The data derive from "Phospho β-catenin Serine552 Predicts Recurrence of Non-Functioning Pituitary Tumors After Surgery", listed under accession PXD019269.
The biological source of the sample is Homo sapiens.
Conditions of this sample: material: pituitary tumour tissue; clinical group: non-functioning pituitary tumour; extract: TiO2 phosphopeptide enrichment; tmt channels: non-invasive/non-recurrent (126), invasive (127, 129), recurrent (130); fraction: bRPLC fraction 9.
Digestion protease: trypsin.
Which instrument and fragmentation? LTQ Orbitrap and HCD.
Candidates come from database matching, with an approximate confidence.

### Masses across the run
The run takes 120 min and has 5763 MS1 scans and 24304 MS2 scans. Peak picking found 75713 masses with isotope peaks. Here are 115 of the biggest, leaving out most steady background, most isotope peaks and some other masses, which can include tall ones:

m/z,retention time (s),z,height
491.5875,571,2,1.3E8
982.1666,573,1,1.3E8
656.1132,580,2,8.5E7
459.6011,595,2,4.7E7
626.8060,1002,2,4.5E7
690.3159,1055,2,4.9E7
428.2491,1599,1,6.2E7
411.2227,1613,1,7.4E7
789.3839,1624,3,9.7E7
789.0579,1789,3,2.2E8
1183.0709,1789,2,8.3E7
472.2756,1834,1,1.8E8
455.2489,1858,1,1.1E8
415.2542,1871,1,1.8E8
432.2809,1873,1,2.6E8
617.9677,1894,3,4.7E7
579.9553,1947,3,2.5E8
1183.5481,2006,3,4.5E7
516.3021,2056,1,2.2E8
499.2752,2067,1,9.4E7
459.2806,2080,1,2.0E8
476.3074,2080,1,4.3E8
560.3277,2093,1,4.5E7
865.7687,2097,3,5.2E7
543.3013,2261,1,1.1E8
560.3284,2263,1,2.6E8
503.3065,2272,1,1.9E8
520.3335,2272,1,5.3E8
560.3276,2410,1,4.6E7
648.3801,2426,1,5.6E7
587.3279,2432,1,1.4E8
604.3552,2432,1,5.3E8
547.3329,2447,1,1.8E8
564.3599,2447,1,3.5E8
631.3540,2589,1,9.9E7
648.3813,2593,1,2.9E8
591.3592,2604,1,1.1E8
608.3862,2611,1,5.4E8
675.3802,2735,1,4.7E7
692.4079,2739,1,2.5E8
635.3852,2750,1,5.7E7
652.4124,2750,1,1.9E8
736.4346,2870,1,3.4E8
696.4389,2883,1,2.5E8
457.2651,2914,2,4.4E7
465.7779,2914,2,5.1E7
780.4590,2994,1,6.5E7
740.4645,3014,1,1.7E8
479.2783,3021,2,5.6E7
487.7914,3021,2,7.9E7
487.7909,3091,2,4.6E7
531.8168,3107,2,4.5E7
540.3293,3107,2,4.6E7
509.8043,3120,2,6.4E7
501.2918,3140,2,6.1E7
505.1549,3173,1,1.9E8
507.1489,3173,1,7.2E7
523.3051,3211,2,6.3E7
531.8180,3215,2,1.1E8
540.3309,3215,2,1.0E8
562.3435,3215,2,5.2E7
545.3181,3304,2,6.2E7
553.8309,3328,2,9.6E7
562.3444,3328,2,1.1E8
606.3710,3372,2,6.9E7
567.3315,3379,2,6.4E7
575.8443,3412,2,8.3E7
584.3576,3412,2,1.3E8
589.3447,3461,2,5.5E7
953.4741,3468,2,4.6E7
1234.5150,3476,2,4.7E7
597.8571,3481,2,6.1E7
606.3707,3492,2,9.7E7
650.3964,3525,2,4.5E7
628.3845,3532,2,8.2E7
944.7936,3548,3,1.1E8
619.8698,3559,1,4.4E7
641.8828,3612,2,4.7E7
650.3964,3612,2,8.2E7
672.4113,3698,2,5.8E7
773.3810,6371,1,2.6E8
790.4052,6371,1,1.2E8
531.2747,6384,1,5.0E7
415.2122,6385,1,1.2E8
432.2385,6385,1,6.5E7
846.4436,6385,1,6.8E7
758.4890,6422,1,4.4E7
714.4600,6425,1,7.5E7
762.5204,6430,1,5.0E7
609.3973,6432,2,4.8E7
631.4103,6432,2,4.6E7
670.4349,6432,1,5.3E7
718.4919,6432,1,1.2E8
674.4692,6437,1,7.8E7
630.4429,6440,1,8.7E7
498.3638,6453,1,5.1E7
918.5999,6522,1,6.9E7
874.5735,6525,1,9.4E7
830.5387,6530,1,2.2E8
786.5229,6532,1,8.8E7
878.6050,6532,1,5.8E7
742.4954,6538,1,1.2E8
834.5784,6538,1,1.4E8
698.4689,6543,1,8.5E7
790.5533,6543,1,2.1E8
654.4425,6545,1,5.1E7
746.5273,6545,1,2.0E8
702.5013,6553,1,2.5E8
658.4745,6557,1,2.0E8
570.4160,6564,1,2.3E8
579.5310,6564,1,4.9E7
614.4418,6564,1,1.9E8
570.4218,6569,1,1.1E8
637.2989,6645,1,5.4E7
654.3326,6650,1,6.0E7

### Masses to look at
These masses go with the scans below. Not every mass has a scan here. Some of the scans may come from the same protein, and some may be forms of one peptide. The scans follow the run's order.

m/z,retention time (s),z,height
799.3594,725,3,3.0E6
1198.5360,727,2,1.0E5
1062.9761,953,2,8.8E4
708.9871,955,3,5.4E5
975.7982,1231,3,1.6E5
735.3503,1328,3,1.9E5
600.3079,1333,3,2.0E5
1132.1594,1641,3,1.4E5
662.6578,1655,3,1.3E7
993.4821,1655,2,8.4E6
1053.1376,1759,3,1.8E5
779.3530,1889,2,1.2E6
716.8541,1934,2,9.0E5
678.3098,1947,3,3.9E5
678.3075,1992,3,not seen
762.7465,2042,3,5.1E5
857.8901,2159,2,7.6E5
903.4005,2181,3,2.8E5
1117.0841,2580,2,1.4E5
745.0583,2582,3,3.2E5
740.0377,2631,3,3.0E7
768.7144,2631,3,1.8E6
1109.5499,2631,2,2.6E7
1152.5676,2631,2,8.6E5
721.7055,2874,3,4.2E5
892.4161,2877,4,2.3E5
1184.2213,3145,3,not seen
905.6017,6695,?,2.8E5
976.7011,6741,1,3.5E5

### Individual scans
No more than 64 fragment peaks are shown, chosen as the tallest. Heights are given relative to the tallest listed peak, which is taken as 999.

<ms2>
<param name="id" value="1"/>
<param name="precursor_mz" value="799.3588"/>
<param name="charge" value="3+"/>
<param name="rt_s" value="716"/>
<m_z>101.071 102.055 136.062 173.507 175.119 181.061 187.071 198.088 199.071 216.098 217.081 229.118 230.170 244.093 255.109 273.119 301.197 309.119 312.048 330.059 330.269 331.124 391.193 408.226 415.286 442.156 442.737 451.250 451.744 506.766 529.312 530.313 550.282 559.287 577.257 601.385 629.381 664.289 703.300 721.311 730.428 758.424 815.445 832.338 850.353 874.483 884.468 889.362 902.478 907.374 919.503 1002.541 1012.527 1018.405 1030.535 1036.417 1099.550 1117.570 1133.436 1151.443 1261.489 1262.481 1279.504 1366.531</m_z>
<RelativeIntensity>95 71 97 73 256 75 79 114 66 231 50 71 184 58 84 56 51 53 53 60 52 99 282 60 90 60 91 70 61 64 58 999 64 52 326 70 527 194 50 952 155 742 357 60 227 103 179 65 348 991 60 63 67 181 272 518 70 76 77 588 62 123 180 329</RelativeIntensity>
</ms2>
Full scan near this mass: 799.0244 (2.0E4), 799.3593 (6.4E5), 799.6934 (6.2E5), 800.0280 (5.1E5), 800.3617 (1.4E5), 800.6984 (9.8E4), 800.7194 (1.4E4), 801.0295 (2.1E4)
Proposed sequence: K(tmt)GDVEGSQSQDEGEGSGESER, probability 99%
Protein: Structural maintenance of chromosomes protein 3 (SMC3, Q9UQE7)
Peak identities: imm. Q = 101.07, imm. E = 102.06, y1 = 175.12, internal EG = 187.07, internal SQ-H2O = 198.09, internal ES-H2O = 199.07, internal SQ = 216.10, internal ES = 217.08, internal VE = 229.12, whole tag = 230.17, internal QD = 244.09, internal GSQ-H2O = 255.11, internal GSQ = 273.12, a1 = 330.27, internal SQD = 331.12, y3 = 391.19, b6 2+ = 408.23, b2 = 415.29, b7-H2O 2+ = 442.74, b7 2+ = 451.74, b8-H2O 2+ = 506.77, b3 = 530.31, b9-H2O 2+ = 550.28, b9 2+ = 559.29, y5 = 577.26, a4 = 601.39, b4 = 629.38, y6 = 664.29, y7-H2O = 703.30, y7 = 721.31, a5 = 730.43, b5 = 758.42, b6 = 815.45, y8-H2O = 832.34, y8 = 850.35, a7 = 874.48, b7-H2O = 884.47, y9-H2O = 889.36, b7 = 902.48, y9 = 907.37, a8 = 1002.54, b8-H2O = 1012.53, y10-H2O = 1018.41, b8 = 1030.54, y10 = 1036.42, b9-H2O = 1099.55, b9 = 1117.57, y11-H2O = 1133.44, y11 = 1151.44, y12-H2O = 1261.49, y12-NH3 = 1262.48, y12 = 1279.50, y13 = 1366.53

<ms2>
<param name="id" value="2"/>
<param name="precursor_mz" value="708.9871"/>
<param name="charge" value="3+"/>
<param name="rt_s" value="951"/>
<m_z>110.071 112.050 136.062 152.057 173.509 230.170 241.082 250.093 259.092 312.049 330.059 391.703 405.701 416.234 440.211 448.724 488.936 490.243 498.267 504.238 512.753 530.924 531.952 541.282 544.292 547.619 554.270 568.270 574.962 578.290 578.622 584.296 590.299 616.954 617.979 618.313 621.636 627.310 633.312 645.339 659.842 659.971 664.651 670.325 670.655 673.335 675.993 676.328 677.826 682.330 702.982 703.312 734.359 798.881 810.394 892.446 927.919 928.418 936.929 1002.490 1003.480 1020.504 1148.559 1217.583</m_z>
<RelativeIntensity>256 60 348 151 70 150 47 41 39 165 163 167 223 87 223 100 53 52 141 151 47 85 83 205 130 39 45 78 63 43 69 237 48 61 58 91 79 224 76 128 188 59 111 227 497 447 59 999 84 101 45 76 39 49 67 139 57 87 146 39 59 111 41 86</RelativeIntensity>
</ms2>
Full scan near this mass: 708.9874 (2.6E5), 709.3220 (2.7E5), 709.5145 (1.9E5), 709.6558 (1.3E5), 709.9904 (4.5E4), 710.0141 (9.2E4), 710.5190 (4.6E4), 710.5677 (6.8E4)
Proposed sequence: (tmt)-GEQEHS(ph)QQK(tmt)EEEE, probability 99%
Protein: Chromogranin-A (CHGA, P10645)
Peak identities: imm. H = 110.07, whole tag = 230.17, y2-H2O = 259.09, b5 2+ = 405.70, b2 = 416.23, b6-H3PO4 2+ = 440.21, b7-H3PO4 2+ = 504.24, b3 = 544.29, b8-H3PO4 2+ = 568.27, a4 = 645.34, b4 = 673.34, precursor-H3PO4 3+ = 676.33, y9-H3PO4 2+ = 677.83, precursor-H2O 3+ = 702.98, precursor-NH3 3+ = 703.31, b5 = 810.39, y5 = 892.45, y6-H2O = 1002.49, y6-NH3 = 1003.48, y6 = 1020.50, y7 = 1148.56, y8-H3PO4 = 1217.58

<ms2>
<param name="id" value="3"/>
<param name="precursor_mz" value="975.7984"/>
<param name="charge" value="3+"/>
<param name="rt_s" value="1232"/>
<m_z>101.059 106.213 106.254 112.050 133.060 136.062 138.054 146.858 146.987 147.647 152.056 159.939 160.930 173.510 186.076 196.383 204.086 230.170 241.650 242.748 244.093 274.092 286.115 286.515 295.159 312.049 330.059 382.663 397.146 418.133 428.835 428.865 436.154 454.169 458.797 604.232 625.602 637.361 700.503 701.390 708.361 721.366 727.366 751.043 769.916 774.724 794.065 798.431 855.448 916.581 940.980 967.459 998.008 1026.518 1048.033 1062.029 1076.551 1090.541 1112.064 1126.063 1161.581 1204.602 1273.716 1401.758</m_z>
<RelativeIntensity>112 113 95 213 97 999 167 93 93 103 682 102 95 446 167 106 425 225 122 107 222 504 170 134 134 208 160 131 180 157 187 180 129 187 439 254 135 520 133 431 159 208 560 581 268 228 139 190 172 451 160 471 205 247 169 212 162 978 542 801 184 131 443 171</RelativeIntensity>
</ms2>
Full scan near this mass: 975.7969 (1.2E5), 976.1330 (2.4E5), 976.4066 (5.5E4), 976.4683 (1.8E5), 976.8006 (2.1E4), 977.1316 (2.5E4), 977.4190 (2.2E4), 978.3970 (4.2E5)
Proposed sequence: (tmt)-LK(tmt)TDNAGDQHGGGGGGGGGAGAAGGGGGGEN, probability 99%
Protein: Heterogeneous nuclear ribonucleoprotein L (HNRNPL, P14866)
Peak identities: y1 = 133.06, whole tag = 230.17, y2-H2O = 244.09, b4 2+ = 458.80, y8 = 604.23, b8 2+ = 637.36, b2 = 700.50, b9 2+ = 701.39, b10 2+ = 769.92, b11 2+ = 798.43, b13 2+ = 855.45, b4 = 916.58, b16 2+ = 940.98, b18 2+ = 998.01, b19 2+ = 1026.52, b20 2+ = 1062.03, b21 2+ = 1090.54, b22 2+ = 1126.06, b23 2+ = 1161.58, b8 = 1273.72, b9 = 1401.76

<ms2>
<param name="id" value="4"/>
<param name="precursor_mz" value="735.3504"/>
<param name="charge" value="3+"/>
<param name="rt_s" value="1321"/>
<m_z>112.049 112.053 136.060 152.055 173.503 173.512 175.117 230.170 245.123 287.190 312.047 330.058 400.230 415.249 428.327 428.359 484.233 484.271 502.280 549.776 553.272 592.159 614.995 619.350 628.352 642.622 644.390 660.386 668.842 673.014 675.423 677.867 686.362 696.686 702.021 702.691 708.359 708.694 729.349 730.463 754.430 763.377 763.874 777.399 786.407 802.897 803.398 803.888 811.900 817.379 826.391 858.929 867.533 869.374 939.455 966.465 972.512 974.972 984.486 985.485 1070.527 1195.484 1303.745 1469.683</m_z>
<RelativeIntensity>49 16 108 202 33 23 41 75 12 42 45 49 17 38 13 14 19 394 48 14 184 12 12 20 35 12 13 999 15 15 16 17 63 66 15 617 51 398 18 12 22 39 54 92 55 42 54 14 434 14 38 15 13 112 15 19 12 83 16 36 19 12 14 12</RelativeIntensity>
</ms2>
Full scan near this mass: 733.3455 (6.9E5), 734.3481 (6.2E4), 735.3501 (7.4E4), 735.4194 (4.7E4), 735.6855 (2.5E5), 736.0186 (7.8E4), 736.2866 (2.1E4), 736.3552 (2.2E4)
Proposed sequence: (tmt)-GQS(ph)PPSK(tmt)DGSGDYQSR, probability 90% / (tmt)-GQSPPS(ph)K(tmt)DGSGDYQSR, probability 5%
Positional isomers that this scan does not fully resolve.
Protein: Misshapen-like kinase 1 (MINK1, Q8N4C8)
Peak identities (first sequence): y1 = 175.12, whole tag = 230.17, y2-NH3 = 245.12, b1 = 287.19, b2 = 415.25, b3-H3PO4 = 484.27, y4 = 553.27, b8-H3PO4 2+ = 619.35, precursor-H3PO4 3+ = 702.69, precursor-H2O 3+ = 729.35, internal PPSK(tmt)D = 754.43, y12 2+ = 763.38, y12 2+ isotope = 763.87, b12-H3PO4 2+ = 777.40, y13-H2O 2+ = 802.90, y13-NH3 2+ = 803.40, y13 2+ = 811.90, b12-H2O 2+ = 817.38, b12 2+ = 826.39, b13-H3PO4 2+ = 858.93, y8 = 869.37, b15-H3PO4 2+ = 966.47

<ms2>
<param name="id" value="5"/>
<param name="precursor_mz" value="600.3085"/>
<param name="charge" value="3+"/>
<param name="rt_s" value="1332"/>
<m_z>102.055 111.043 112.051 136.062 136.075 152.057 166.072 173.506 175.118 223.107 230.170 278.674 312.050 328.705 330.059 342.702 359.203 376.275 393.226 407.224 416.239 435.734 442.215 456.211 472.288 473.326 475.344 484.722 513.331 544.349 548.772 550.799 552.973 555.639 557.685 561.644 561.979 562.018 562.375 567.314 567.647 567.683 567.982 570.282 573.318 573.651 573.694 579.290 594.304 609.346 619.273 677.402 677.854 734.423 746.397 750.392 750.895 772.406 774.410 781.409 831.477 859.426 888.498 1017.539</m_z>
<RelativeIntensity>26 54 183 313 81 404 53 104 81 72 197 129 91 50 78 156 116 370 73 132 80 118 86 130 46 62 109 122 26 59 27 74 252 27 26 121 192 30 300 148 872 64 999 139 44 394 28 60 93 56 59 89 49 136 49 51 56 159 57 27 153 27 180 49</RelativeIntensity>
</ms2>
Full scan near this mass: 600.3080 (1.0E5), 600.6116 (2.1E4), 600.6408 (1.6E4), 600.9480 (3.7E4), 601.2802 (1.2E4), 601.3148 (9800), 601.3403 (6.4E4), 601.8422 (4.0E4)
Proposed sequence: (tmt)-RTS(ph)QEGPGDSVK(tmt), probability 80% / (tmt)-RT(ph)SQEGPGDSVK(tmt), probability 20%
Positional isomers that this scan does not fully resolve.
Protein: Kinesin light chain 4 (KLC4, Q9NSK0)
Peak identities (first sequence): imm. E = 102.06, whole tag = 230.17, b3-H3PO4 2+ = 278.67, b4-H3PO4 2+ = 342.70, y5-NH3 2+ = 359.20, y1 = 376.28, b5-H3PO4 2+ = 407.22, y6 2+ = 416.24, b6-H3PO4 2+ = 435.73, b5 2+ = 456.21, y2 = 475.34, b6 2+ = 484.72, y3 = 562.38, precursor-H3PO4 3+ = 567.65, precursor-H3PO4 3+ isotope = 567.98, b9-H3PO4 2+ = 570.28, precursor-H2O 3+ = 594.30, b9 2+ = 619.27, y4 = 677.40, y5 = 734.42, y6 = 831.48, y7 = 888.50, y8 = 1017.54

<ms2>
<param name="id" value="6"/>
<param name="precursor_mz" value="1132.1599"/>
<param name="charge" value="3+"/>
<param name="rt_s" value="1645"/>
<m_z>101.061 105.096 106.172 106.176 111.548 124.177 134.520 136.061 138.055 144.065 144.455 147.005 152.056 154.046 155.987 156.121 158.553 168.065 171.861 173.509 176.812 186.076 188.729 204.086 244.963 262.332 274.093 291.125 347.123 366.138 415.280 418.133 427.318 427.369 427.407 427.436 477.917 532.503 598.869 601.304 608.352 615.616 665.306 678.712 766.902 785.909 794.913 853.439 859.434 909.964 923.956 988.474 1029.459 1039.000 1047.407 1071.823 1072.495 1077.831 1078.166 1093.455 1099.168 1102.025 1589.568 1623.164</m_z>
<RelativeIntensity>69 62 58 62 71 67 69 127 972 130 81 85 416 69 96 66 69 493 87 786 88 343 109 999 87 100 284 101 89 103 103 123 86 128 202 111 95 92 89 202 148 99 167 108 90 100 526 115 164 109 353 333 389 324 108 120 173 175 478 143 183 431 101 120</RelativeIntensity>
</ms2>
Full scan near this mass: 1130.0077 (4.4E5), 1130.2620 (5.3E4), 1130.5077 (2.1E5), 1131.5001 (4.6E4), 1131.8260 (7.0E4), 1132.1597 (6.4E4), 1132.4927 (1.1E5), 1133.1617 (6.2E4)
Proposed sequence: (tmt)-EK(tmt)LQEEGGGSDEEETGS(ph)PSEDGM(ox)QSAR picked at isotope +1, probability 90%
Protein: Periodic tryptophan protein 1 homolog (PWP1, Q13610)
Peak identities: b3 2+ = 415.28, y6-CH4SO = 601.30, b6 2+ = 608.35, y6 = 665.31, b11-H2O 2+ = 785.91, b11 2+ = 794.91, b12 2+ = 859.43, b13 2+ = 923.96, b14 2+ = 988.47, y10-CH4SO = 1029.46, b15 2+ = 1039.00, y10 = 1093.46, precursor-H3PO4 3+ = 1099.17, b17-H3PO4 2+ = 1102.03

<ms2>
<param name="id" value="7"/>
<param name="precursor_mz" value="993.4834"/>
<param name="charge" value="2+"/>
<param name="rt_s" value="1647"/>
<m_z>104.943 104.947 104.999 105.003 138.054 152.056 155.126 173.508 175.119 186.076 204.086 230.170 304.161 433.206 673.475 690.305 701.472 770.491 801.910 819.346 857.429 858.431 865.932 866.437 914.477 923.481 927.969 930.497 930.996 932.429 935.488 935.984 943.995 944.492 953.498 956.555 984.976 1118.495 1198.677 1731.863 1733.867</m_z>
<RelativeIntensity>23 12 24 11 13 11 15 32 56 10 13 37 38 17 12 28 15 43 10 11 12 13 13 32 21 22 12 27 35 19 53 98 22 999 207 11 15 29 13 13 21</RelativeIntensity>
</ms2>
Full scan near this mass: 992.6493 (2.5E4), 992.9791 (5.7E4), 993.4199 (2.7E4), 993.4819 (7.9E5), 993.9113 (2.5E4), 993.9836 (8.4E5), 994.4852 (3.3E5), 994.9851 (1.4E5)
Proposed sequence: (tmt)-GGK(tmt)S(ph)GELEQEEER, probability 99%
Protein: Chromogranin-A (CHGA, P10645)
Peak identities: y1 = 175.12, whole tag = 230.17, y2 = 304.16, y3 = 433.21, a3 = 673.48, y5 = 690.31, b3 = 701.47, b4-H3PO4 = 770.49, y6 = 819.35, y7 = 932.43, precursor-H3PO4 2+ = 944.49, b6-H3PO4 = 956.56, precursor-NH3 2+ = 984.98, y9 = 1118.50, b8-H3PO4 = 1198.68

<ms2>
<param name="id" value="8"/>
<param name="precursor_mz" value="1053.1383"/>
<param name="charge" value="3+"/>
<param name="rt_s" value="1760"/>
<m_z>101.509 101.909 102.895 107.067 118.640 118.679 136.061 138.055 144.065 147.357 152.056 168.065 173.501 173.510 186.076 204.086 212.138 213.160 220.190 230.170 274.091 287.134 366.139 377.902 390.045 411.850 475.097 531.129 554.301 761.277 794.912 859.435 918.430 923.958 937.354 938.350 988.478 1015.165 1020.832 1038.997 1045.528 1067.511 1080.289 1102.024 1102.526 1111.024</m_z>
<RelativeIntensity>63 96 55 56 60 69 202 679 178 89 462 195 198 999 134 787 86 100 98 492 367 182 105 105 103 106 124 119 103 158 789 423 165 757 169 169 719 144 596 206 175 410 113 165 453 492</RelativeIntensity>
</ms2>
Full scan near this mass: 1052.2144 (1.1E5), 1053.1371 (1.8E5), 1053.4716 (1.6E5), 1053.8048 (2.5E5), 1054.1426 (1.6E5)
Proposed sequence: (tmt)-EK(tmt)LQEEGGGSDEEETGSPSEDGM(ox)QSA, probability 75% / (tmt)-EK(tmt)LQEEGGGSDEEETGSP(ox)SEDGMQSA, probability 15%
Positional isomers that this scan does not fully resolve.
Protein: Periodic tryptophan protein 1 homolog (PWP1, Q13610)
Peak identities (first sequence): whole tag = 230.17, y3-H2O = 287.13, b11 2+ = 794.91, b12 2+ = 859.44, b13 2+ = 923.96, y9 = 937.35, y9 isotope = 938.35, b14 2+ = 988.48, b15 2+ = 1039.00, b16 2+ = 1067.51, b17-H2O 2+ = 1102.02, b17-NH3 2+ = 1102.53, b17 2+ = 1111.02

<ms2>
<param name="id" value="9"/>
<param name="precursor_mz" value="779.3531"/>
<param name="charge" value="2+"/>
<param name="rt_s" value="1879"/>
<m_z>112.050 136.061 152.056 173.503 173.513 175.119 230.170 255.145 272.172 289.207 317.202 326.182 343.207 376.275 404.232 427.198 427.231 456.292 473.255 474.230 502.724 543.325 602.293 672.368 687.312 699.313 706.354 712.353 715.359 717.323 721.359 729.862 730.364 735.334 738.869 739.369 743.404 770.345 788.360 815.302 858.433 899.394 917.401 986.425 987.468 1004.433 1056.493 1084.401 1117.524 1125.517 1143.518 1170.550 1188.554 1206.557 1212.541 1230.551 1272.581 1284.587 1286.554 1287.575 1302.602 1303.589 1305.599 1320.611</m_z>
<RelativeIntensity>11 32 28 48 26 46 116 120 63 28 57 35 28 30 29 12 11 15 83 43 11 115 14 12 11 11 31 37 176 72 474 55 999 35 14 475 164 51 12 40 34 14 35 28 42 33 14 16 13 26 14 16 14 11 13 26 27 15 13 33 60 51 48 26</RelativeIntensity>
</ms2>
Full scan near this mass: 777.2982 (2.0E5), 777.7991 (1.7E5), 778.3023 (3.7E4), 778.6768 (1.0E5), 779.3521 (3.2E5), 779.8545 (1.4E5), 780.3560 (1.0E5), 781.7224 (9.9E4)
Proposed sequence: (tmt)-SSS(ph)EDAESLAPR, probability 98%
Protein: La-related protein 7 (LARP7, Q4G0J3)
Peak identities: y1 = 175.12, whole tag = 230.17, y2-NH3 = 255.15, y2 = 272.17, a1 = 289.21, b1 = 317.20, y3-NH3 = 326.18, y3 = 343.21, b2 = 404.23, y4 = 456.29, b3-H3PO4 = 473.26, y5 = 543.33, b4-H3PO4 = 602.29, y6 = 672.37, b5-H3PO4 = 717.32, precursor-H3PO4 2+ = 730.36, y7 = 743.40, precursor-H2O 2+ = 770.35, b6-H3PO4 = 788.36, b5 = 815.30, y8 = 858.43, b7-H3PO4 = 917.40, y9 = 987.47, b8-H3PO4 = 1004.43, y10-H3PO4 = 1056.49, b8-H2O = 1084.40, b9-H3PO4 = 1117.52, y11-H3PO4 = 1143.52, b10-H3PO4 = 1188.55

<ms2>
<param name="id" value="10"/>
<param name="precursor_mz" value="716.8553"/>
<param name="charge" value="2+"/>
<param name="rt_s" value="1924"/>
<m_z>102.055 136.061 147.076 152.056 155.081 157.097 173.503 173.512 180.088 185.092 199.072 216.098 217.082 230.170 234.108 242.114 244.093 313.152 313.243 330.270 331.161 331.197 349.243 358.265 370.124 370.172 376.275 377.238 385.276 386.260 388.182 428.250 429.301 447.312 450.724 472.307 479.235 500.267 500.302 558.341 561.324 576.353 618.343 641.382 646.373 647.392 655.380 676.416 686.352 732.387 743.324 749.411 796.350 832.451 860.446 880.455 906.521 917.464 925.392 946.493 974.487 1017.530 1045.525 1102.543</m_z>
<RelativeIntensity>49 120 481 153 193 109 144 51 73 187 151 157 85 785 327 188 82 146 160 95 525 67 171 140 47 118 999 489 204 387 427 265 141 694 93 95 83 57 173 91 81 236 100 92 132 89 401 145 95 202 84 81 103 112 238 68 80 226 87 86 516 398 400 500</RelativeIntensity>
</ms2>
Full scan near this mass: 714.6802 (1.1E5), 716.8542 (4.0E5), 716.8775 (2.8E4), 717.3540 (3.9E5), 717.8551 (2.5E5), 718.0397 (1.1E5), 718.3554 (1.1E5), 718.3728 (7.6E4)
Proposed sequence: (tmt)-FPSGNQGGAGPSQ, probability 99%
Protein: Transitional endoplasmic reticulum ATPase (VCP, P55072)
Peak identities: y1 = 147.08, y2-H2O = 216.10, y2-NH3 = 217.08, whole tag = 230.17, y2 = 234.11, internal PSG = 242.11, y3-H2O = 313.15, y3 = 331.16, a1 = 349.24, y4-H2O = 370.17, b1 = 377.24, y4 = 388.18, b3 = 561.32, b4 = 618.34, b5 = 732.39, a6 = 832.45, b6 = 860.45, b7 = 917.46, a8 = 946.49, b8 = 974.49, a9 = 1017.53, b9 = 1045.53, b10 = 1102.54

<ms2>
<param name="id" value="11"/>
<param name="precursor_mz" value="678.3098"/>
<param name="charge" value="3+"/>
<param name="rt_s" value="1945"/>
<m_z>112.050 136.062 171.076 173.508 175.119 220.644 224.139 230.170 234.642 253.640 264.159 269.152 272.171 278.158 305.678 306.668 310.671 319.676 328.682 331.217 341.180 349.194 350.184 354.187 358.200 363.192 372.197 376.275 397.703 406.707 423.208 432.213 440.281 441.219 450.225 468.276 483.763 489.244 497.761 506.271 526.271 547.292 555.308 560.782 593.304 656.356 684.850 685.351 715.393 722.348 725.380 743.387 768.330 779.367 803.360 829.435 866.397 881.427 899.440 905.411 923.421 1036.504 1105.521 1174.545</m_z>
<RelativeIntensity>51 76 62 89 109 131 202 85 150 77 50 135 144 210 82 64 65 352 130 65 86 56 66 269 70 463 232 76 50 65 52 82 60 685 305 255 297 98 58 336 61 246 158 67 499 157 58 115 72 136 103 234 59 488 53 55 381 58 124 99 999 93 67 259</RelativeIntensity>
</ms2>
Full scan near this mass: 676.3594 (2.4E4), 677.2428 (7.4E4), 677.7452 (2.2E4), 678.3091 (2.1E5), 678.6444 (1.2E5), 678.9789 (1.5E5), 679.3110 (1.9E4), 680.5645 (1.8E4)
Proposed sequence: (tmt)-THSTSS(ph)SLGSGESPFSR, probability 60% / (tmt)-THSTSSS(ph)LGSGESPFSR, probability 35%
Positional isomers that this scan does not fully resolve.
Protein: Protein NDRG3 (NDRG3, Q9UGV2)
Peak identities (first sequence): y1 = 175.12, whole tag = 230.17, b2 2+ = 234.64, y4 2+ = 253.64, b3-H2O 2+ = 269.15, b3 2+ = 278.16, b4-H2O 2+ = 319.68, b4 2+ = 328.68, b1 = 331.22, b5-H2O 2+ = 363.19, b5 2+ = 372.20, b6-H3PO4 2+ = 406.71, a2 = 440.28, b7-H3PO4 2+ = 450.23, b2 = 468.28, y4-NH3 = 489.24, y4 = 506.27, b3 = 555.31, y5 = 593.30, b4 = 656.36, a5 = 715.39, y6 = 722.35, b5-H2O = 725.38, b5 = 743.39, y7 = 779.37, y8 = 866.40, b7-H3PO4 = 899.44, y9-H2O = 905.41, y9 = 923.42, y10 = 1036.50, y11-H2O = 1105.52

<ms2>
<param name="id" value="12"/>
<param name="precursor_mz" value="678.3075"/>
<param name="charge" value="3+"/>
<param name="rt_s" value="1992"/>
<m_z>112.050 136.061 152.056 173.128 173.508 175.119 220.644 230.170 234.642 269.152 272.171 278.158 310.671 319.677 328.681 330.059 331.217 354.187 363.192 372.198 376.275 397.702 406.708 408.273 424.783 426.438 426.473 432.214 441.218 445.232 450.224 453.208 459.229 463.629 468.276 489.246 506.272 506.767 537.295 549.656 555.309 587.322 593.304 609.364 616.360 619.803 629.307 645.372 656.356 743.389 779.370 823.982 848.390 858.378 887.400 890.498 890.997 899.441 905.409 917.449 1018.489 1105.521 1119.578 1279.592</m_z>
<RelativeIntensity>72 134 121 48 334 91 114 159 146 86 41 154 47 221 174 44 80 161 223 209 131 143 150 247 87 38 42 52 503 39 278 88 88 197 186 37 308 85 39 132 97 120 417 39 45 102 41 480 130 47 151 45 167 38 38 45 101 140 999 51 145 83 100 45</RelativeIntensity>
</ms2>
Proposed sequence: (tmt)-THSTSSSLGS(ph)GESPFSR, probability 99%
Protein: Protein NDRG3 (NDRG3, Q9UGV2)
Peak identities: y1 = 175.12, whole tag = 230.17, b2 2+ = 234.64, b3-H2O 2+ = 269.15, b3 2+ = 278.16, b4-H2O 2+ = 319.68, b4 2+ = 328.68, b1 = 331.22, b5-H2O 2+ = 363.19, b5 2+ = 372.20, b6-H2O 2+ = 406.71, b7-H2O 2+ = 450.22, y9-H3PO4 2+ = 453.21, b7 2+ = 459.23, b2 = 468.28, y4-NH3 = 489.25, y4 = 506.27, b8-H2O 2+ = 506.77, b3-H2O = 537.30, b3 = 555.31, y5 = 593.30, b4 = 656.36, b5 = 743.39, y7 = 779.37, y8-H3PO4 = 848.39, b7-H2O = 899.44, y9-H3PO4 = 905.41, b7 = 917.45, y10-H3PO4 = 1018.49, y11-H3PO4 = 1105.52, y13-H3PO4 = 1279.59

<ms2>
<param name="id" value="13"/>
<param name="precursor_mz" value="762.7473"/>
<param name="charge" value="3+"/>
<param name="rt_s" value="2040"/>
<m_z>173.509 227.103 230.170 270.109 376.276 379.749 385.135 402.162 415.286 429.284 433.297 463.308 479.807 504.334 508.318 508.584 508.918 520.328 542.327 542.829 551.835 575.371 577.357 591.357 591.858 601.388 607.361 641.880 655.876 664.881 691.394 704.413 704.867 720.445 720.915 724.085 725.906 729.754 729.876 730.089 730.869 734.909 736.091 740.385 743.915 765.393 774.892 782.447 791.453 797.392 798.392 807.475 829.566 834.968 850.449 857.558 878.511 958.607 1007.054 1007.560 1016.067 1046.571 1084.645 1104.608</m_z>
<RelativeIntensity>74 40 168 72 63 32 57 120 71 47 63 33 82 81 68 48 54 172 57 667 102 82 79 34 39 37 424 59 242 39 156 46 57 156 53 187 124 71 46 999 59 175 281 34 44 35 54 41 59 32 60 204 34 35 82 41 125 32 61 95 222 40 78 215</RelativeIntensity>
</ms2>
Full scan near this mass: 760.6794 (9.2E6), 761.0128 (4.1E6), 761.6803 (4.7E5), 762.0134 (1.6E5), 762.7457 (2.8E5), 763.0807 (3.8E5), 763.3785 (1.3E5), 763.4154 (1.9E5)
Proposed sequence: (tmt)-GK(tmt)GGVTGS(ph)PEASISGSK(tmt), probability 99%
Protein: Neuroblast differentiation-associated protein AHNAK (AHNAK, Q09666)
Peak identities: internal PE = 227.10, whole tag = 230.17, y1 = 376.28, b4 2+ = 379.75, internal K(tmt)G = 415.29, b5 2+ = 429.28, y2 = 463.31, b6 2+ = 479.81, b7 2+ = 508.32, y3 = 520.33, b8-H3PO4 2+ = 542.83, b9-H3PO4 2+ = 591.36, b9-H3PO4 2+ isotope = 591.86, y4 = 607.36, b10-H3PO4 2+ = 655.88, b11-H3PO4 2+ = 691.39, b10 2+ = 704.87, y5 = 720.45, precursor-H3PO4 3+ = 730.09, b12-H3PO4 2+ = 734.91, b11 2+ = 740.39, b12-H2O 2+ = 774.89, b13-H3PO4 2+ = 791.45, y6 = 807.48, a5 = 829.57, b14-H3PO4 2+ = 834.97, b5 = 857.56, y7 = 878.51, b6 = 958.61, y8 = 1007.56, b8-H3PO4 = 1084.65, y9 = 1104.61

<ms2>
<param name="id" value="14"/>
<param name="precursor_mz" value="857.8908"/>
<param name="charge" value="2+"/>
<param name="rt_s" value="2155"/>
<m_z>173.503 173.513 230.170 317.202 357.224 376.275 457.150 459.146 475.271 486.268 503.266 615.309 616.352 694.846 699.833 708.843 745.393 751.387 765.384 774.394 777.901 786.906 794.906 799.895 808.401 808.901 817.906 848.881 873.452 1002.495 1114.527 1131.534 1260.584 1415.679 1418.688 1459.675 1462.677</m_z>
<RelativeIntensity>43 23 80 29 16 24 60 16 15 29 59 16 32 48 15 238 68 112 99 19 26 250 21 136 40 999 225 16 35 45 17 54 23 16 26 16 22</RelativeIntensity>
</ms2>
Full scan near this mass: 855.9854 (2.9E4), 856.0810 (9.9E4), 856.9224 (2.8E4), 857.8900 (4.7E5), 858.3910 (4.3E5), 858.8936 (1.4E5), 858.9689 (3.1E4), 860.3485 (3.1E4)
Proposed sequence: (tmt)-SGELEQEEERLS(ph), probability 99%
Protein: Chromogranin-A (CHGA, P10645)
Peak identities: whole tag = 230.17, b1 = 317.20, y3-H3PO4 = 357.22, a3 = 475.27, y4-H3PO4 = 486.27, b3 = 503.27, y5-H3PO4 = 615.31, b4 = 616.35, b10-H2O 2+ = 699.83, b10 2+ = 708.84, b5 = 745.39, b11 2+ = 765.38, precursor-H3PO4 2+ = 808.90, precursor-H2O 2+ = 848.88, b6 = 873.45, b7 = 1002.50, b8 = 1131.53, b9 = 1260.58

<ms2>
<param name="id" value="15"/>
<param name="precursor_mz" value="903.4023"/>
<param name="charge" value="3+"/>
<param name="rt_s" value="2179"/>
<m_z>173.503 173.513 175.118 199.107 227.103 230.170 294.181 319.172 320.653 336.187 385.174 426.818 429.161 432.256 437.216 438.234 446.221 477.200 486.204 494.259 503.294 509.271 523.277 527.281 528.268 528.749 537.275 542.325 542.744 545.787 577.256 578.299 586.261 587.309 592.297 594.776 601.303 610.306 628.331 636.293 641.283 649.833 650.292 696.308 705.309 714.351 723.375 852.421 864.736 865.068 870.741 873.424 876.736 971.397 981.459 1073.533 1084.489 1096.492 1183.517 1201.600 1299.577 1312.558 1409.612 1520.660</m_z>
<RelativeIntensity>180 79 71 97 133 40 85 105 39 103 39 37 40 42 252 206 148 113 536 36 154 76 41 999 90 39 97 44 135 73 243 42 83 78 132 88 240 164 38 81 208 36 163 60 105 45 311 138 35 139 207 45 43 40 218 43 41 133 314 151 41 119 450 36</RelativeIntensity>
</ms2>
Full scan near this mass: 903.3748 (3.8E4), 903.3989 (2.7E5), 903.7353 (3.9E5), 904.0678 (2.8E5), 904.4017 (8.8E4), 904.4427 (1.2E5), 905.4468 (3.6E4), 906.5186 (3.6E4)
Proposed sequence: (tmt)-SRS(ph)ESDLSQPESDEEGYALSGR, probability 50% / (tmt)-S(ph)RSESDLSQPESDEEGYALSGR, probability 45%
Positional isomers that this scan does not fully resolve.
Protein: Probable E3 ubiquitin-protein ligase HERC1 (HERC1, Q15751)
Peak identities (first sequence): y1 = 175.12, internal PE-CO = 199.11, internal PE = 227.10, whole tag = 230.17, y3 = 319.17, b3 2+ = 320.65, b4-H3PO4 2+ = 336.19, b4 2+ = 385.17, internal PESD = 429.16, y4 = 432.26, b6-H3PO4 2+ = 437.22, b6-H2O 2+ = 477.20, b6 2+ = 486.20, y5 = 503.29, b8-H3PO4 2+ = 537.28, b3-H3PO4 = 542.33, b7 2+ = 542.74, b8-H2O 2+ = 577.26, b8 2+ = 586.26, b9-H3PO4 2+ = 601.30, b9-H2O 2+ = 641.28, b10-H3PO4 2+ = 649.83, b9 2+ = 650.29, y13-H2O 2+ = 696.31, y13 2+ = 705.31, b11-H3PO4 2+ = 714.35, y7 = 723.38, y8 = 852.42, precursor-H3PO4 3+ = 870.74, b6-H3PO4 = 873.42, b6 = 971.40, y9 = 981.46, b8-H3PO4 = 1073.53, b7 = 1084.49, y10 = 1096.49, y11 = 1183.52, b9-H3PO4 = 1201.60, b9 = 1299.58, y12 = 1312.56, y13 = 1409.61

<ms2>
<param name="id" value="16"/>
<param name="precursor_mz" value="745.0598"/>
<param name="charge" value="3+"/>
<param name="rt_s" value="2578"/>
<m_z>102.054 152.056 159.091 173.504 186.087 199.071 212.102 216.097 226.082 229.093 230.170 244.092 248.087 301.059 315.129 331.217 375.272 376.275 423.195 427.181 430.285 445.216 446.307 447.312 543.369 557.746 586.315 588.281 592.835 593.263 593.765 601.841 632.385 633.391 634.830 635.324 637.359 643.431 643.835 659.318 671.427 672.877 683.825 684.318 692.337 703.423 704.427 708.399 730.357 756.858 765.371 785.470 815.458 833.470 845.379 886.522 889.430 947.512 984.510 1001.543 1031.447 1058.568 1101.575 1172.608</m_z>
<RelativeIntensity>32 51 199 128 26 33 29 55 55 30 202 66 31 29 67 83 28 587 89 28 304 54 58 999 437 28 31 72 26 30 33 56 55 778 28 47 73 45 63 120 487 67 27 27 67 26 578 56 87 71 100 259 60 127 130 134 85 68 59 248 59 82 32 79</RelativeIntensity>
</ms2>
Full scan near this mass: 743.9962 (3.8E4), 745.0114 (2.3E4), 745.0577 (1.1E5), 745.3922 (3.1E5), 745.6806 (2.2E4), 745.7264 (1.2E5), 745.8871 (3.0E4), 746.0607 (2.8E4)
Proposed sequence: (tmt)-TVLQNTDGNNNEAWAK(tmt), probability 95%
Protein: Lactotransferrin (LTF, P02788)
Peak identities: imm. E = 102.05, imm. W = 159.09, internal NT = 216.10, internal NE-H2O = 226.08, internal NN = 229.09, whole tag = 230.17, internal NE = 244.09, internal NEA = 315.13, b1 = 331.22, y1 = 376.28, b2 = 430.29, y2 = 447.31, b3 = 543.37, y3 = 633.39, a4 = 643.43, b4 = 671.43, y4 = 704.43, b5 = 785.47, y5-H2O = 815.46, y5 = 833.47, b6 = 886.52, y6 = 947.51, b7-NH3 = 984.51, b7 = 1001.54, b8 = 1058.57, b9 = 1172.61

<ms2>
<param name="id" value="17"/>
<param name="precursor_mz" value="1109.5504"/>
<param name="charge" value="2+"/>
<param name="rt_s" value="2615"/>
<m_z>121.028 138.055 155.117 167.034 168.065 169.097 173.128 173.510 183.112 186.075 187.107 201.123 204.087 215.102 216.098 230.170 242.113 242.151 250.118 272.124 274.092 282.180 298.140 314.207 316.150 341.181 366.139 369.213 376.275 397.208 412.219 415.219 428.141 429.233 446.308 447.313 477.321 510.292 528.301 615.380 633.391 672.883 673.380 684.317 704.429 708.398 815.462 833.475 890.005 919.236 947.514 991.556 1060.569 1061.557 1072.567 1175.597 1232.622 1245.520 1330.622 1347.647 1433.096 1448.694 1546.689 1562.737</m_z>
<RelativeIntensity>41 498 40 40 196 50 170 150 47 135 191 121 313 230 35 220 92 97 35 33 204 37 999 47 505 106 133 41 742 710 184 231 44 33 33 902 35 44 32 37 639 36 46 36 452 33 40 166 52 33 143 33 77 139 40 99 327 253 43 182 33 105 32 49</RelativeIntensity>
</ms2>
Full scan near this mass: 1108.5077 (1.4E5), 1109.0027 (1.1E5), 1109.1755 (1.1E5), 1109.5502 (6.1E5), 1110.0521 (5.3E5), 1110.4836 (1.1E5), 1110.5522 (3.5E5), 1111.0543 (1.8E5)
Relative to scan 16, the neutral mass is about 15.07 Da lighter. Recurring here: that scan's y1, y2, y3, y4, y5 and y6. Shifted by that mass: that scan's b1 to 316.15 (b3 here), b2 to 415.22 (b4 here), b3 to 528.30 (b5 here).
Proposed sequence: DVTVLQNTDGNNNEAWAK(tmt), probability 99%
Protein: Lactotransferrin (LTF, P02788)
Peak identities: internal VT-CO = 173.13, internal VT-H2O = 183.11, a2 = 187.11, internal VT = 201.12, b2 = 215.10, internal NT = 216.10, whole tag = 230.17, internal LQ = 242.15, b3-H2O = 298.14, internal TVL = 314.21, b3 = 316.15, y1 = 376.28, b4-H2O = 397.21, b4 = 415.22, y2 = 447.31, b5-H2O = 510.29, b5 = 528.30, y3-H2O = 615.38, y3 = 633.39, y4 = 704.43, y5-H2O = 815.46, y5 = 833.48, y6 = 947.51, y7 = 1061.56, y8 = 1175.60, y9 = 1232.62, y10-NH3 = 1330.62, y10 = 1347.65, y11 = 1448.69, y12 = 1562.74

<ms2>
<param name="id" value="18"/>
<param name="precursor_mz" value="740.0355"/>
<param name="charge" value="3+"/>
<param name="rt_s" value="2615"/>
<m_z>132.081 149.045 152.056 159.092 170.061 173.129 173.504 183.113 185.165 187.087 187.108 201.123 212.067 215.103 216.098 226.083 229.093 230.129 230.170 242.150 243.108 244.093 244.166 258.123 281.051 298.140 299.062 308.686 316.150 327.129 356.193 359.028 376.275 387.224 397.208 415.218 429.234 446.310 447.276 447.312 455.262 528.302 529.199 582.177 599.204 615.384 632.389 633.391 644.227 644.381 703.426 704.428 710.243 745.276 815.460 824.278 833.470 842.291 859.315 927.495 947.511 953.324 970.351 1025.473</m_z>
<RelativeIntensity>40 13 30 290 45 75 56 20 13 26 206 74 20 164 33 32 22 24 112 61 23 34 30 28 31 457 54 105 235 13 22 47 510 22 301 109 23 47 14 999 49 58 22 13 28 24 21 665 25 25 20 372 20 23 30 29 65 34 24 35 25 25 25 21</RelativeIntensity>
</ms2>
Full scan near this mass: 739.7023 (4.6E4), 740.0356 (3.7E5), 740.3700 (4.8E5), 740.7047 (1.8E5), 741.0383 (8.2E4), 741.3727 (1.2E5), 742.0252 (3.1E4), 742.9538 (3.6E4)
The same neutral mass as scan 17, in a different charge state and at about the same time. Shared peaks include that scan's b4, b5, y1, y2, y3, y4, y5 and y6.
Proposed sequence: DVTVLQNTDGNNNEAWAK(tmt), probability 99%
Protein: Lactotransferrin (LTF, P02788)
Peak identities: imm. W = 159.09, internal VT-CO = 173.13, internal VT-H2O = 183.11, a2 = 187.11, internal VT = 201.12, b2 = 215.10, internal NT = 216.10, internal NE-H2O = 226.08, internal NN = 229.09, internal AW-CO = 230.13, whole tag = 230.17, internal LQ = 242.15, internal QN = 243.11, internal NE = 244.09, internal AW = 258.12, b3-H2O = 298.14, y3-NH3 2+ = 308.69, b3 = 316.15, internal LQN = 356.19, y1 = 376.28, a4 = 387.22, b4-H2O = 397.21, b4 = 415.22, y2 = 447.31, internal VLQN = 455.26, b5 = 528.30, y3-H2O = 615.38, y3 = 633.39, y4 = 704.43, y5-H2O = 815.46, y5 = 833.47, y6 = 947.51

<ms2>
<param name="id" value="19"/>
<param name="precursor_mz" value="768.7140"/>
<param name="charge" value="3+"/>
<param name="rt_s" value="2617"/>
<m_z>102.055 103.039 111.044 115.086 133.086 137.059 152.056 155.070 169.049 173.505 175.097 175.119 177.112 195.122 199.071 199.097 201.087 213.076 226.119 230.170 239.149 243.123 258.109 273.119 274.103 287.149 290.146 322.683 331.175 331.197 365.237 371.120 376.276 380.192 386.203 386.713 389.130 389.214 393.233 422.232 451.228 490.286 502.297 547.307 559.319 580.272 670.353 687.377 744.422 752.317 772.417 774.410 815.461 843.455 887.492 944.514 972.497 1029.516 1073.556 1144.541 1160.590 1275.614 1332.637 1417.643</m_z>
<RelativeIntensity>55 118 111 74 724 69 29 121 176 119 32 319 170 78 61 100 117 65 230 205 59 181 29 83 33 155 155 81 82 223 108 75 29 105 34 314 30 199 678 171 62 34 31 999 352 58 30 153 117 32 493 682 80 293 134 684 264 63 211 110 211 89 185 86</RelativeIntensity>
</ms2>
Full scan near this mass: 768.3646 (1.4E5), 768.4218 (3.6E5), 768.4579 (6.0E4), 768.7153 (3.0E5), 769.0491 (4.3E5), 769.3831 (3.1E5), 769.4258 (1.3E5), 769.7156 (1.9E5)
Proposed sequence: (tmt)-YPGPQAEGDSEGLSQGLVDR, probability 99%
Protein: Chromogranin-A (CHGA, P10645)
Peak identities: imm. E = 102.06, y1 = 175.12, internal AE = 201.09, internal PQ = 226.12, whole tag = 230.17, internal AEG = 258.11, y2-NH3 = 273.12, internal SEG = 274.10, y2 = 290.15, a1 = 365.24, internal PGPQ = 380.19, internal GLSQ = 386.20, internal EGDS = 389.13, y3 = 389.21, b1 = 393.23, internal PGPQA = 451.23, b2 = 490.29, y4 = 502.30, b3 = 547.31, y5 = 559.32, internal PGPQAE = 580.27, y6-NH3 = 670.35, y6 = 687.38, a5 = 744.42, b5 = 772.42, y7 = 774.41, a6 = 815.46, b6 = 843.46, y8 = 887.49, y9 = 944.51, b7 = 972.50, b8 = 1029.52, y10 = 1073.56, b9 = 1144.54, y11 = 1160.59, y12 = 1275.61, y13 = 1332.64, b12 = 1417.64

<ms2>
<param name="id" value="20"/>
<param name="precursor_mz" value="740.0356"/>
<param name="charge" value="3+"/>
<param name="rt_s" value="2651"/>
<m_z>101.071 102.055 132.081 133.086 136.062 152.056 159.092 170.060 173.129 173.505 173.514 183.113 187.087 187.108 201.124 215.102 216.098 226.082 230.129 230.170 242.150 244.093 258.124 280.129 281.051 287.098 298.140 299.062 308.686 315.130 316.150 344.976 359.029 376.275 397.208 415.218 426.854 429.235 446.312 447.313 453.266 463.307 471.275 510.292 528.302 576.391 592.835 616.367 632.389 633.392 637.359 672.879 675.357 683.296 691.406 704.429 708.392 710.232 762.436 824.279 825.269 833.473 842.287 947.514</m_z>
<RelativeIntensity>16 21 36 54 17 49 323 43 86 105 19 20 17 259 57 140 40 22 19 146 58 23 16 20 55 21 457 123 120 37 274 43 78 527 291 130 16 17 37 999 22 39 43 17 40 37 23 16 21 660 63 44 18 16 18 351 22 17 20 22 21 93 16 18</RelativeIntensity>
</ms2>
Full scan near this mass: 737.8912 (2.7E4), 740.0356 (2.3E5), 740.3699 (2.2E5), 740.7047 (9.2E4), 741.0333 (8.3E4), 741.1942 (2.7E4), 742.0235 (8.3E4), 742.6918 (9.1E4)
The same precursor as scan 18. The peaks in common include scan 18's b4, b5, y1, y2, y3, y4, y5 and y6.
Proposed sequence: DVTVLQNTDGNNNEAWAK(tmt), probability 99%
Protein: Lactotransferrin (LTF, P02788)
Peak identities: imm. Q = 101.07, imm. E = 102.06, imm. W = 159.09, internal VT-CO = 173.13, internal VT-H2O = 183.11, a2 = 187.11, internal VT = 201.12, b2 = 215.10, internal NT = 216.10, internal NE-H2O = 226.08, internal AW-CO = 230.13, whole tag = 230.17, internal LQ = 242.15, internal NE = 244.09, internal AW = 258.12, internal DGN = 287.10, b3-H2O = 298.14, y3-NH3 2+ = 308.69, internal NEA = 315.13, b3 = 316.15, y1 = 376.28, b4-H2O = 397.21, b4 = 415.22, y2 = 447.31, b5-H2O = 510.29, b5 = 528.30, y3-NH3 = 616.37, y3 = 633.39, y4 = 704.43, y5 = 833.47, y6 = 947.51

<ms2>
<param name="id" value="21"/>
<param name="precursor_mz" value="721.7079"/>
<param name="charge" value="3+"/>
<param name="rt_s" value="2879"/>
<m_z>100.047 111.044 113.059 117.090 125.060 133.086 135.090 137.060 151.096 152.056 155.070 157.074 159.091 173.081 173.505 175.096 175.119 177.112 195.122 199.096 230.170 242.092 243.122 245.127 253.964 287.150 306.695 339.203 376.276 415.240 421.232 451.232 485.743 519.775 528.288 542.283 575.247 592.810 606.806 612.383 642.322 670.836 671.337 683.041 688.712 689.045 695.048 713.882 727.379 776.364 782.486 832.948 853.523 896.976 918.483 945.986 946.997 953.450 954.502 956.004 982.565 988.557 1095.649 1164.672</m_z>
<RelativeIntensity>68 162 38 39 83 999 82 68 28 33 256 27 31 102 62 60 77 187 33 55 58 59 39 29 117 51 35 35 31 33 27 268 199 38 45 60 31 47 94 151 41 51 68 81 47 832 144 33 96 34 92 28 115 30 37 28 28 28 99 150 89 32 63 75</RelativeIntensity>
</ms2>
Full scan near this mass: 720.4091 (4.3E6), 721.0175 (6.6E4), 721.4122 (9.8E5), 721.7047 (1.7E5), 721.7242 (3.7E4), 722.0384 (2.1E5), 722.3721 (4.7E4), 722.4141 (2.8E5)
Proposed sequence: (tmt)-PSSREDS(ph)LEAGLPLQVR, probability 99%
Protein: Chromogranin-A (CHGA, P10645)
Peak identities: y1 = 175.12, whole tag = 230.17, y5 2+ = 306.70, internal PLQ = 339.20, b6 2+ = 451.23, b7-H3PO4 2+ = 485.74, b8-H3PO4 2+ = 542.28, b9-H3PO4 2+ = 606.81, y5 = 612.38, b10-H3PO4 2+ = 642.32, b11-H3PO4 2+ = 670.84, b11-H3PO4 2+ isotope = 671.34, precursor-H3PO4 3+ = 689.05, b12-H3PO4 2+ = 727.38, b12 2+ = 776.36, y7 = 782.49, y8 = 853.52, y9 = 982.57, y10 = 1095.65, y11-H3PO4 = 1164.67

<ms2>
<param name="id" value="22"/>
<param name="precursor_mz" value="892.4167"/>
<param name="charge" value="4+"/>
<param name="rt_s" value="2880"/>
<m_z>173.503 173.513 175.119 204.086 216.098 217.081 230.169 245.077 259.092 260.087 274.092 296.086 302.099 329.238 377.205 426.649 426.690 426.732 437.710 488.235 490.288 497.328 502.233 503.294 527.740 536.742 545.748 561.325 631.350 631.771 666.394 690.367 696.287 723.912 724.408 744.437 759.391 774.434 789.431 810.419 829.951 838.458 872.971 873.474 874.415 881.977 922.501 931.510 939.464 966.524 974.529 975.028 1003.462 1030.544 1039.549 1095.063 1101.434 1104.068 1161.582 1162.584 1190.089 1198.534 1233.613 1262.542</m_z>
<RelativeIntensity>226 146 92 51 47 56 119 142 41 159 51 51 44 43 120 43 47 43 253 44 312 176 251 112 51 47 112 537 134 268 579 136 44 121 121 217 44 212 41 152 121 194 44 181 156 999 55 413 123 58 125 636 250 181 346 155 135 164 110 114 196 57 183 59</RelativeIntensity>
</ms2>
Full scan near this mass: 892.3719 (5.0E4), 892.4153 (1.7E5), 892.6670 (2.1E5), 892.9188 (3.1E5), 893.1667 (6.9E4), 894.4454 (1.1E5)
Proposed sequence: (tmt)-M(ox)LAES(ph)DESGDEESVSQTDK(tmt)TELQNTLR, probability 99%
Protein: Oxysterol-binding protein 1 (OSBP, P22059)
Peak identities: y1 = 175.12, internal SQ = 216.10, internal ES = 217.08, whole tag = 230.17, internal DE = 245.08, internal EE = 259.09, internal SGD = 260.09, internal GDE = 302.10, b1 = 377.21, b2 = 490.29, b3-CH4SO = 497.33, y4 = 503.29, b3 = 561.33, y5 = 631.35, y9 2+ = 666.39, b4 = 690.37, y10 2+ = 723.91, y10 2+ isotope = 724.41, y6 = 744.44, b5-H3PO4 = 759.39, y11 2+ = 774.43, y12-NH3 2+ = 829.95, y12 2+ = 838.46, y13-H2O 2+ = 872.97, y7 = 873.47, b6-H3PO4 = 874.42, y13 2+ = 881.98, y14-H2O 2+ = 922.50, y14 2+ = 931.51, y8 = 974.53, y15 2+ = 975.03, b7-H3PO4 = 1003.46, y16-H2O 2+ = 1030.54, y16 2+ = 1039.55, y17-H2O 2+ = 1095.06, b7 = 1101.43, y17 2+ = 1104.07, y18 2+ = 1161.58, y19 2+ = 1190.09, y20 2+ = 1233.61, b10-H3PO4 = 1262.54

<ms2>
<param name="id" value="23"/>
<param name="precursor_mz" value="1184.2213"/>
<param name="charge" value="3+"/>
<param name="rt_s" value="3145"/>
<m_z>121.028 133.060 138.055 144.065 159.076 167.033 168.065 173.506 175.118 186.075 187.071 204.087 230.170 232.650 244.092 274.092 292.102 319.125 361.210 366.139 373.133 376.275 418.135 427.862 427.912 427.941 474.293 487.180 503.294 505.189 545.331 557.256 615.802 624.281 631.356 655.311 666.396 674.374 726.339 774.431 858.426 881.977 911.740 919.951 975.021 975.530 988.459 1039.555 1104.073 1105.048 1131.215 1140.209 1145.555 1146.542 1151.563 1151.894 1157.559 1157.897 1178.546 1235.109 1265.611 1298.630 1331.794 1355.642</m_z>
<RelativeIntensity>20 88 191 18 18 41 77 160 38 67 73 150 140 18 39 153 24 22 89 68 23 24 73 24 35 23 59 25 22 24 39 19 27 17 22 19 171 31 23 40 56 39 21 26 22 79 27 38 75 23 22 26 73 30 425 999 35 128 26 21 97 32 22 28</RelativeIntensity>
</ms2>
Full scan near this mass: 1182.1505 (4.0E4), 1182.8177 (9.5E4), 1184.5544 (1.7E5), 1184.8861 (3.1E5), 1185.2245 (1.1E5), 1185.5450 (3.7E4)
Compared with scan 22, the neutral mass is about 16.00 Da lighter. Shared peaks include that scan's y4, y5, y9 2+, y11 2+, y13 2+, y15 2+, y16 2+ and y17 2+. Shifted by that mass: scan 22's b1 to 361.21, b2 to 474.29, b3 to 545.33, b4 to 674.37.
Proposed sequence: (tmt)-MLAES(ph)DESGDEESVSQTDK(tmt)TELQNTLR, probability 95% / (tmt)-MLAESDES(ph)GDEESVSQTDK(tmt)TELQNTLR, probability 5%
Positional isomers that this scan does not fully resolve.
Protein: Oxysterol-binding protein 1 (OSBP, P22059)
Peak identities (first sequence): y1 = 175.12, whole tag = 230.17, b1 = 361.21, b2 = 474.29, y4 = 503.29, b3 = 545.33, y5 = 631.36, y9 2+ = 666.40, b4 = 674.37, y11 2+ = 774.43, b6-H3PO4 = 858.43, y13 2+ = 881.98, y15 2+ = 975.02, y16 2+ = 1039.56, y17 2+ = 1104.07, precursor-H3PO4 3+ = 1151.56, precursor-H3PO4 3+ isotope = 1151.89, precursor-NH3 3+ = 1178.55, y9 = 1331.79, y22 2+ = 1355.64

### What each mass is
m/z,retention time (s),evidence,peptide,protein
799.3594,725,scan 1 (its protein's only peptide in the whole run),K(tmt)GDVEGSQSQDEGEGSGESER,SMC3 (rests on one peptide)
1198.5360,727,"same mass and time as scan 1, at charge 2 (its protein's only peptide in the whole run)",K(tmt)GDVEGSQSQDEGEGSGESER,SMC3 (rests on one peptide)
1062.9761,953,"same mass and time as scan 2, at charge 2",(tmt)-GEQEHS(ph)QQK(tmt)EEEE,CHGA
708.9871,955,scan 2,(tmt)-GEQEHS(ph)QQK(tmt)EEEE,CHGA
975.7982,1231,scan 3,(tmt)-LK(tmt)TDNAGDQHGGGGGGGGGAGAAGGGGGGEN,HNRNPL
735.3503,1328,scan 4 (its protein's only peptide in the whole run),(tmt)-GQS(ph)PPSK(tmt)DGSGDYQSR (site uncertain),MINK1 (rests on one peptide)
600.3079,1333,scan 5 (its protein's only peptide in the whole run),(tmt)-RTS(ph)QEGPGDSVK(tmt) (site uncertain),KLC4 (rests on one peptide)
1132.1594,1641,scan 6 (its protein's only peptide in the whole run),(tmt)-EK(tmt)LQEEGGGSDEEETGS(ph)PSEDGM(ox)QSAR picked at isotope +1,PWP1 (rests on one peptide)
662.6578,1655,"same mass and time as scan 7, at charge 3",(tmt)-GGK(tmt)S(ph)GELEQEEER,CHGA
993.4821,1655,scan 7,(tmt)-GGK(tmt)S(ph)GELEQEEER,CHGA
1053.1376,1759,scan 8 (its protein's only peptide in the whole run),(tmt)-EK(tmt)LQEEGGGSDEEETGSPSEDGM(ox)QSA (site uncertain),PWP1 (rests on one peptide)
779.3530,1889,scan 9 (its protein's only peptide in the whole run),(tmt)-SSS(ph)EDAESLAPR,LARP7 (rests on one peptide)
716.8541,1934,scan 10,(tmt)-FPSGNQGGAGPSQ,VCP
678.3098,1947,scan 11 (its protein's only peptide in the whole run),(tmt)-THSTSS(ph)SLGSGESPFSR (site uncertain),NDRG3 (rests on one peptide)
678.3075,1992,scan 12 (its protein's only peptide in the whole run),(tmt)-THSTSSSLGS(ph)GESPFSR,NDRG3 (rests on one peptide)
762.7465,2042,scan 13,(tmt)-GK(tmt)GGVTGS(ph)PEASISGSK(tmt),AHNAK
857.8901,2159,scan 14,(tmt)-SGELEQEEERLS(ph),CHGA
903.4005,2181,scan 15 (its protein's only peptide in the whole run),(tmt)-SRS(ph)ESDLSQPESDEEGYALSGR (site uncertain),HERC1 (rests on one peptide)
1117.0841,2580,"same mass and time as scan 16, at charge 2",(tmt)-TVLQNTDGNNNEAWAK(tmt),LTF
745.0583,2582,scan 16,(tmt)-TVLQNTDGNNNEAWAK(tmt),LTF
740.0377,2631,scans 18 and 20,DVTVLQNTDGNNNEAWAK(tmt),LTF
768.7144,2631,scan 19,(tmt)-YPGPQAEGDSEGLSQGLVDR,CHGA
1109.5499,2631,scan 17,DVTVLQNTDGNNNEAWAK(tmt),LTF
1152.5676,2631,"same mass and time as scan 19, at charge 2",(tmt)-YPGPQAEGDSEGLSQGLVDR,CHGA
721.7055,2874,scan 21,(tmt)-PSSREDS(ph)LEAGLPLQVR,CHGA
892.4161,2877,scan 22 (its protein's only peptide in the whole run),(tmt)-M(ox)LAES(ph)DESGDEESVSQTDK(tmt)TELQNTLR,OSBP (rests on one peptide)
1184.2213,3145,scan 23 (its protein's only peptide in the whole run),(tmt)-MLAES(ph)DESGDEESVSQTDK(tmt)TELQNTLR (site uncertain),OSBP (rests on one peptide)
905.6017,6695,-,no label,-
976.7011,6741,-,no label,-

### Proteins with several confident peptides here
- Scans 2, 7, 14, 19 and 21: 5 peptides of Chromogranin-A (CHGA, P10645). These scans cover residues 194-213, 295-307, 319-333 and 396-412 of its 457 residues.
- Scans 6 and 8: 2 peptides of Periodic tryptophan protein 1 homolog (PWP1, Q13610). These scans cover residues 41-67 of its 501 residues.
- Scans 16, 17, 18 and 20: 2 peptides of Lactotransferrin (LTF, P02788). These scans cover residues 566-583 of its 710 residues.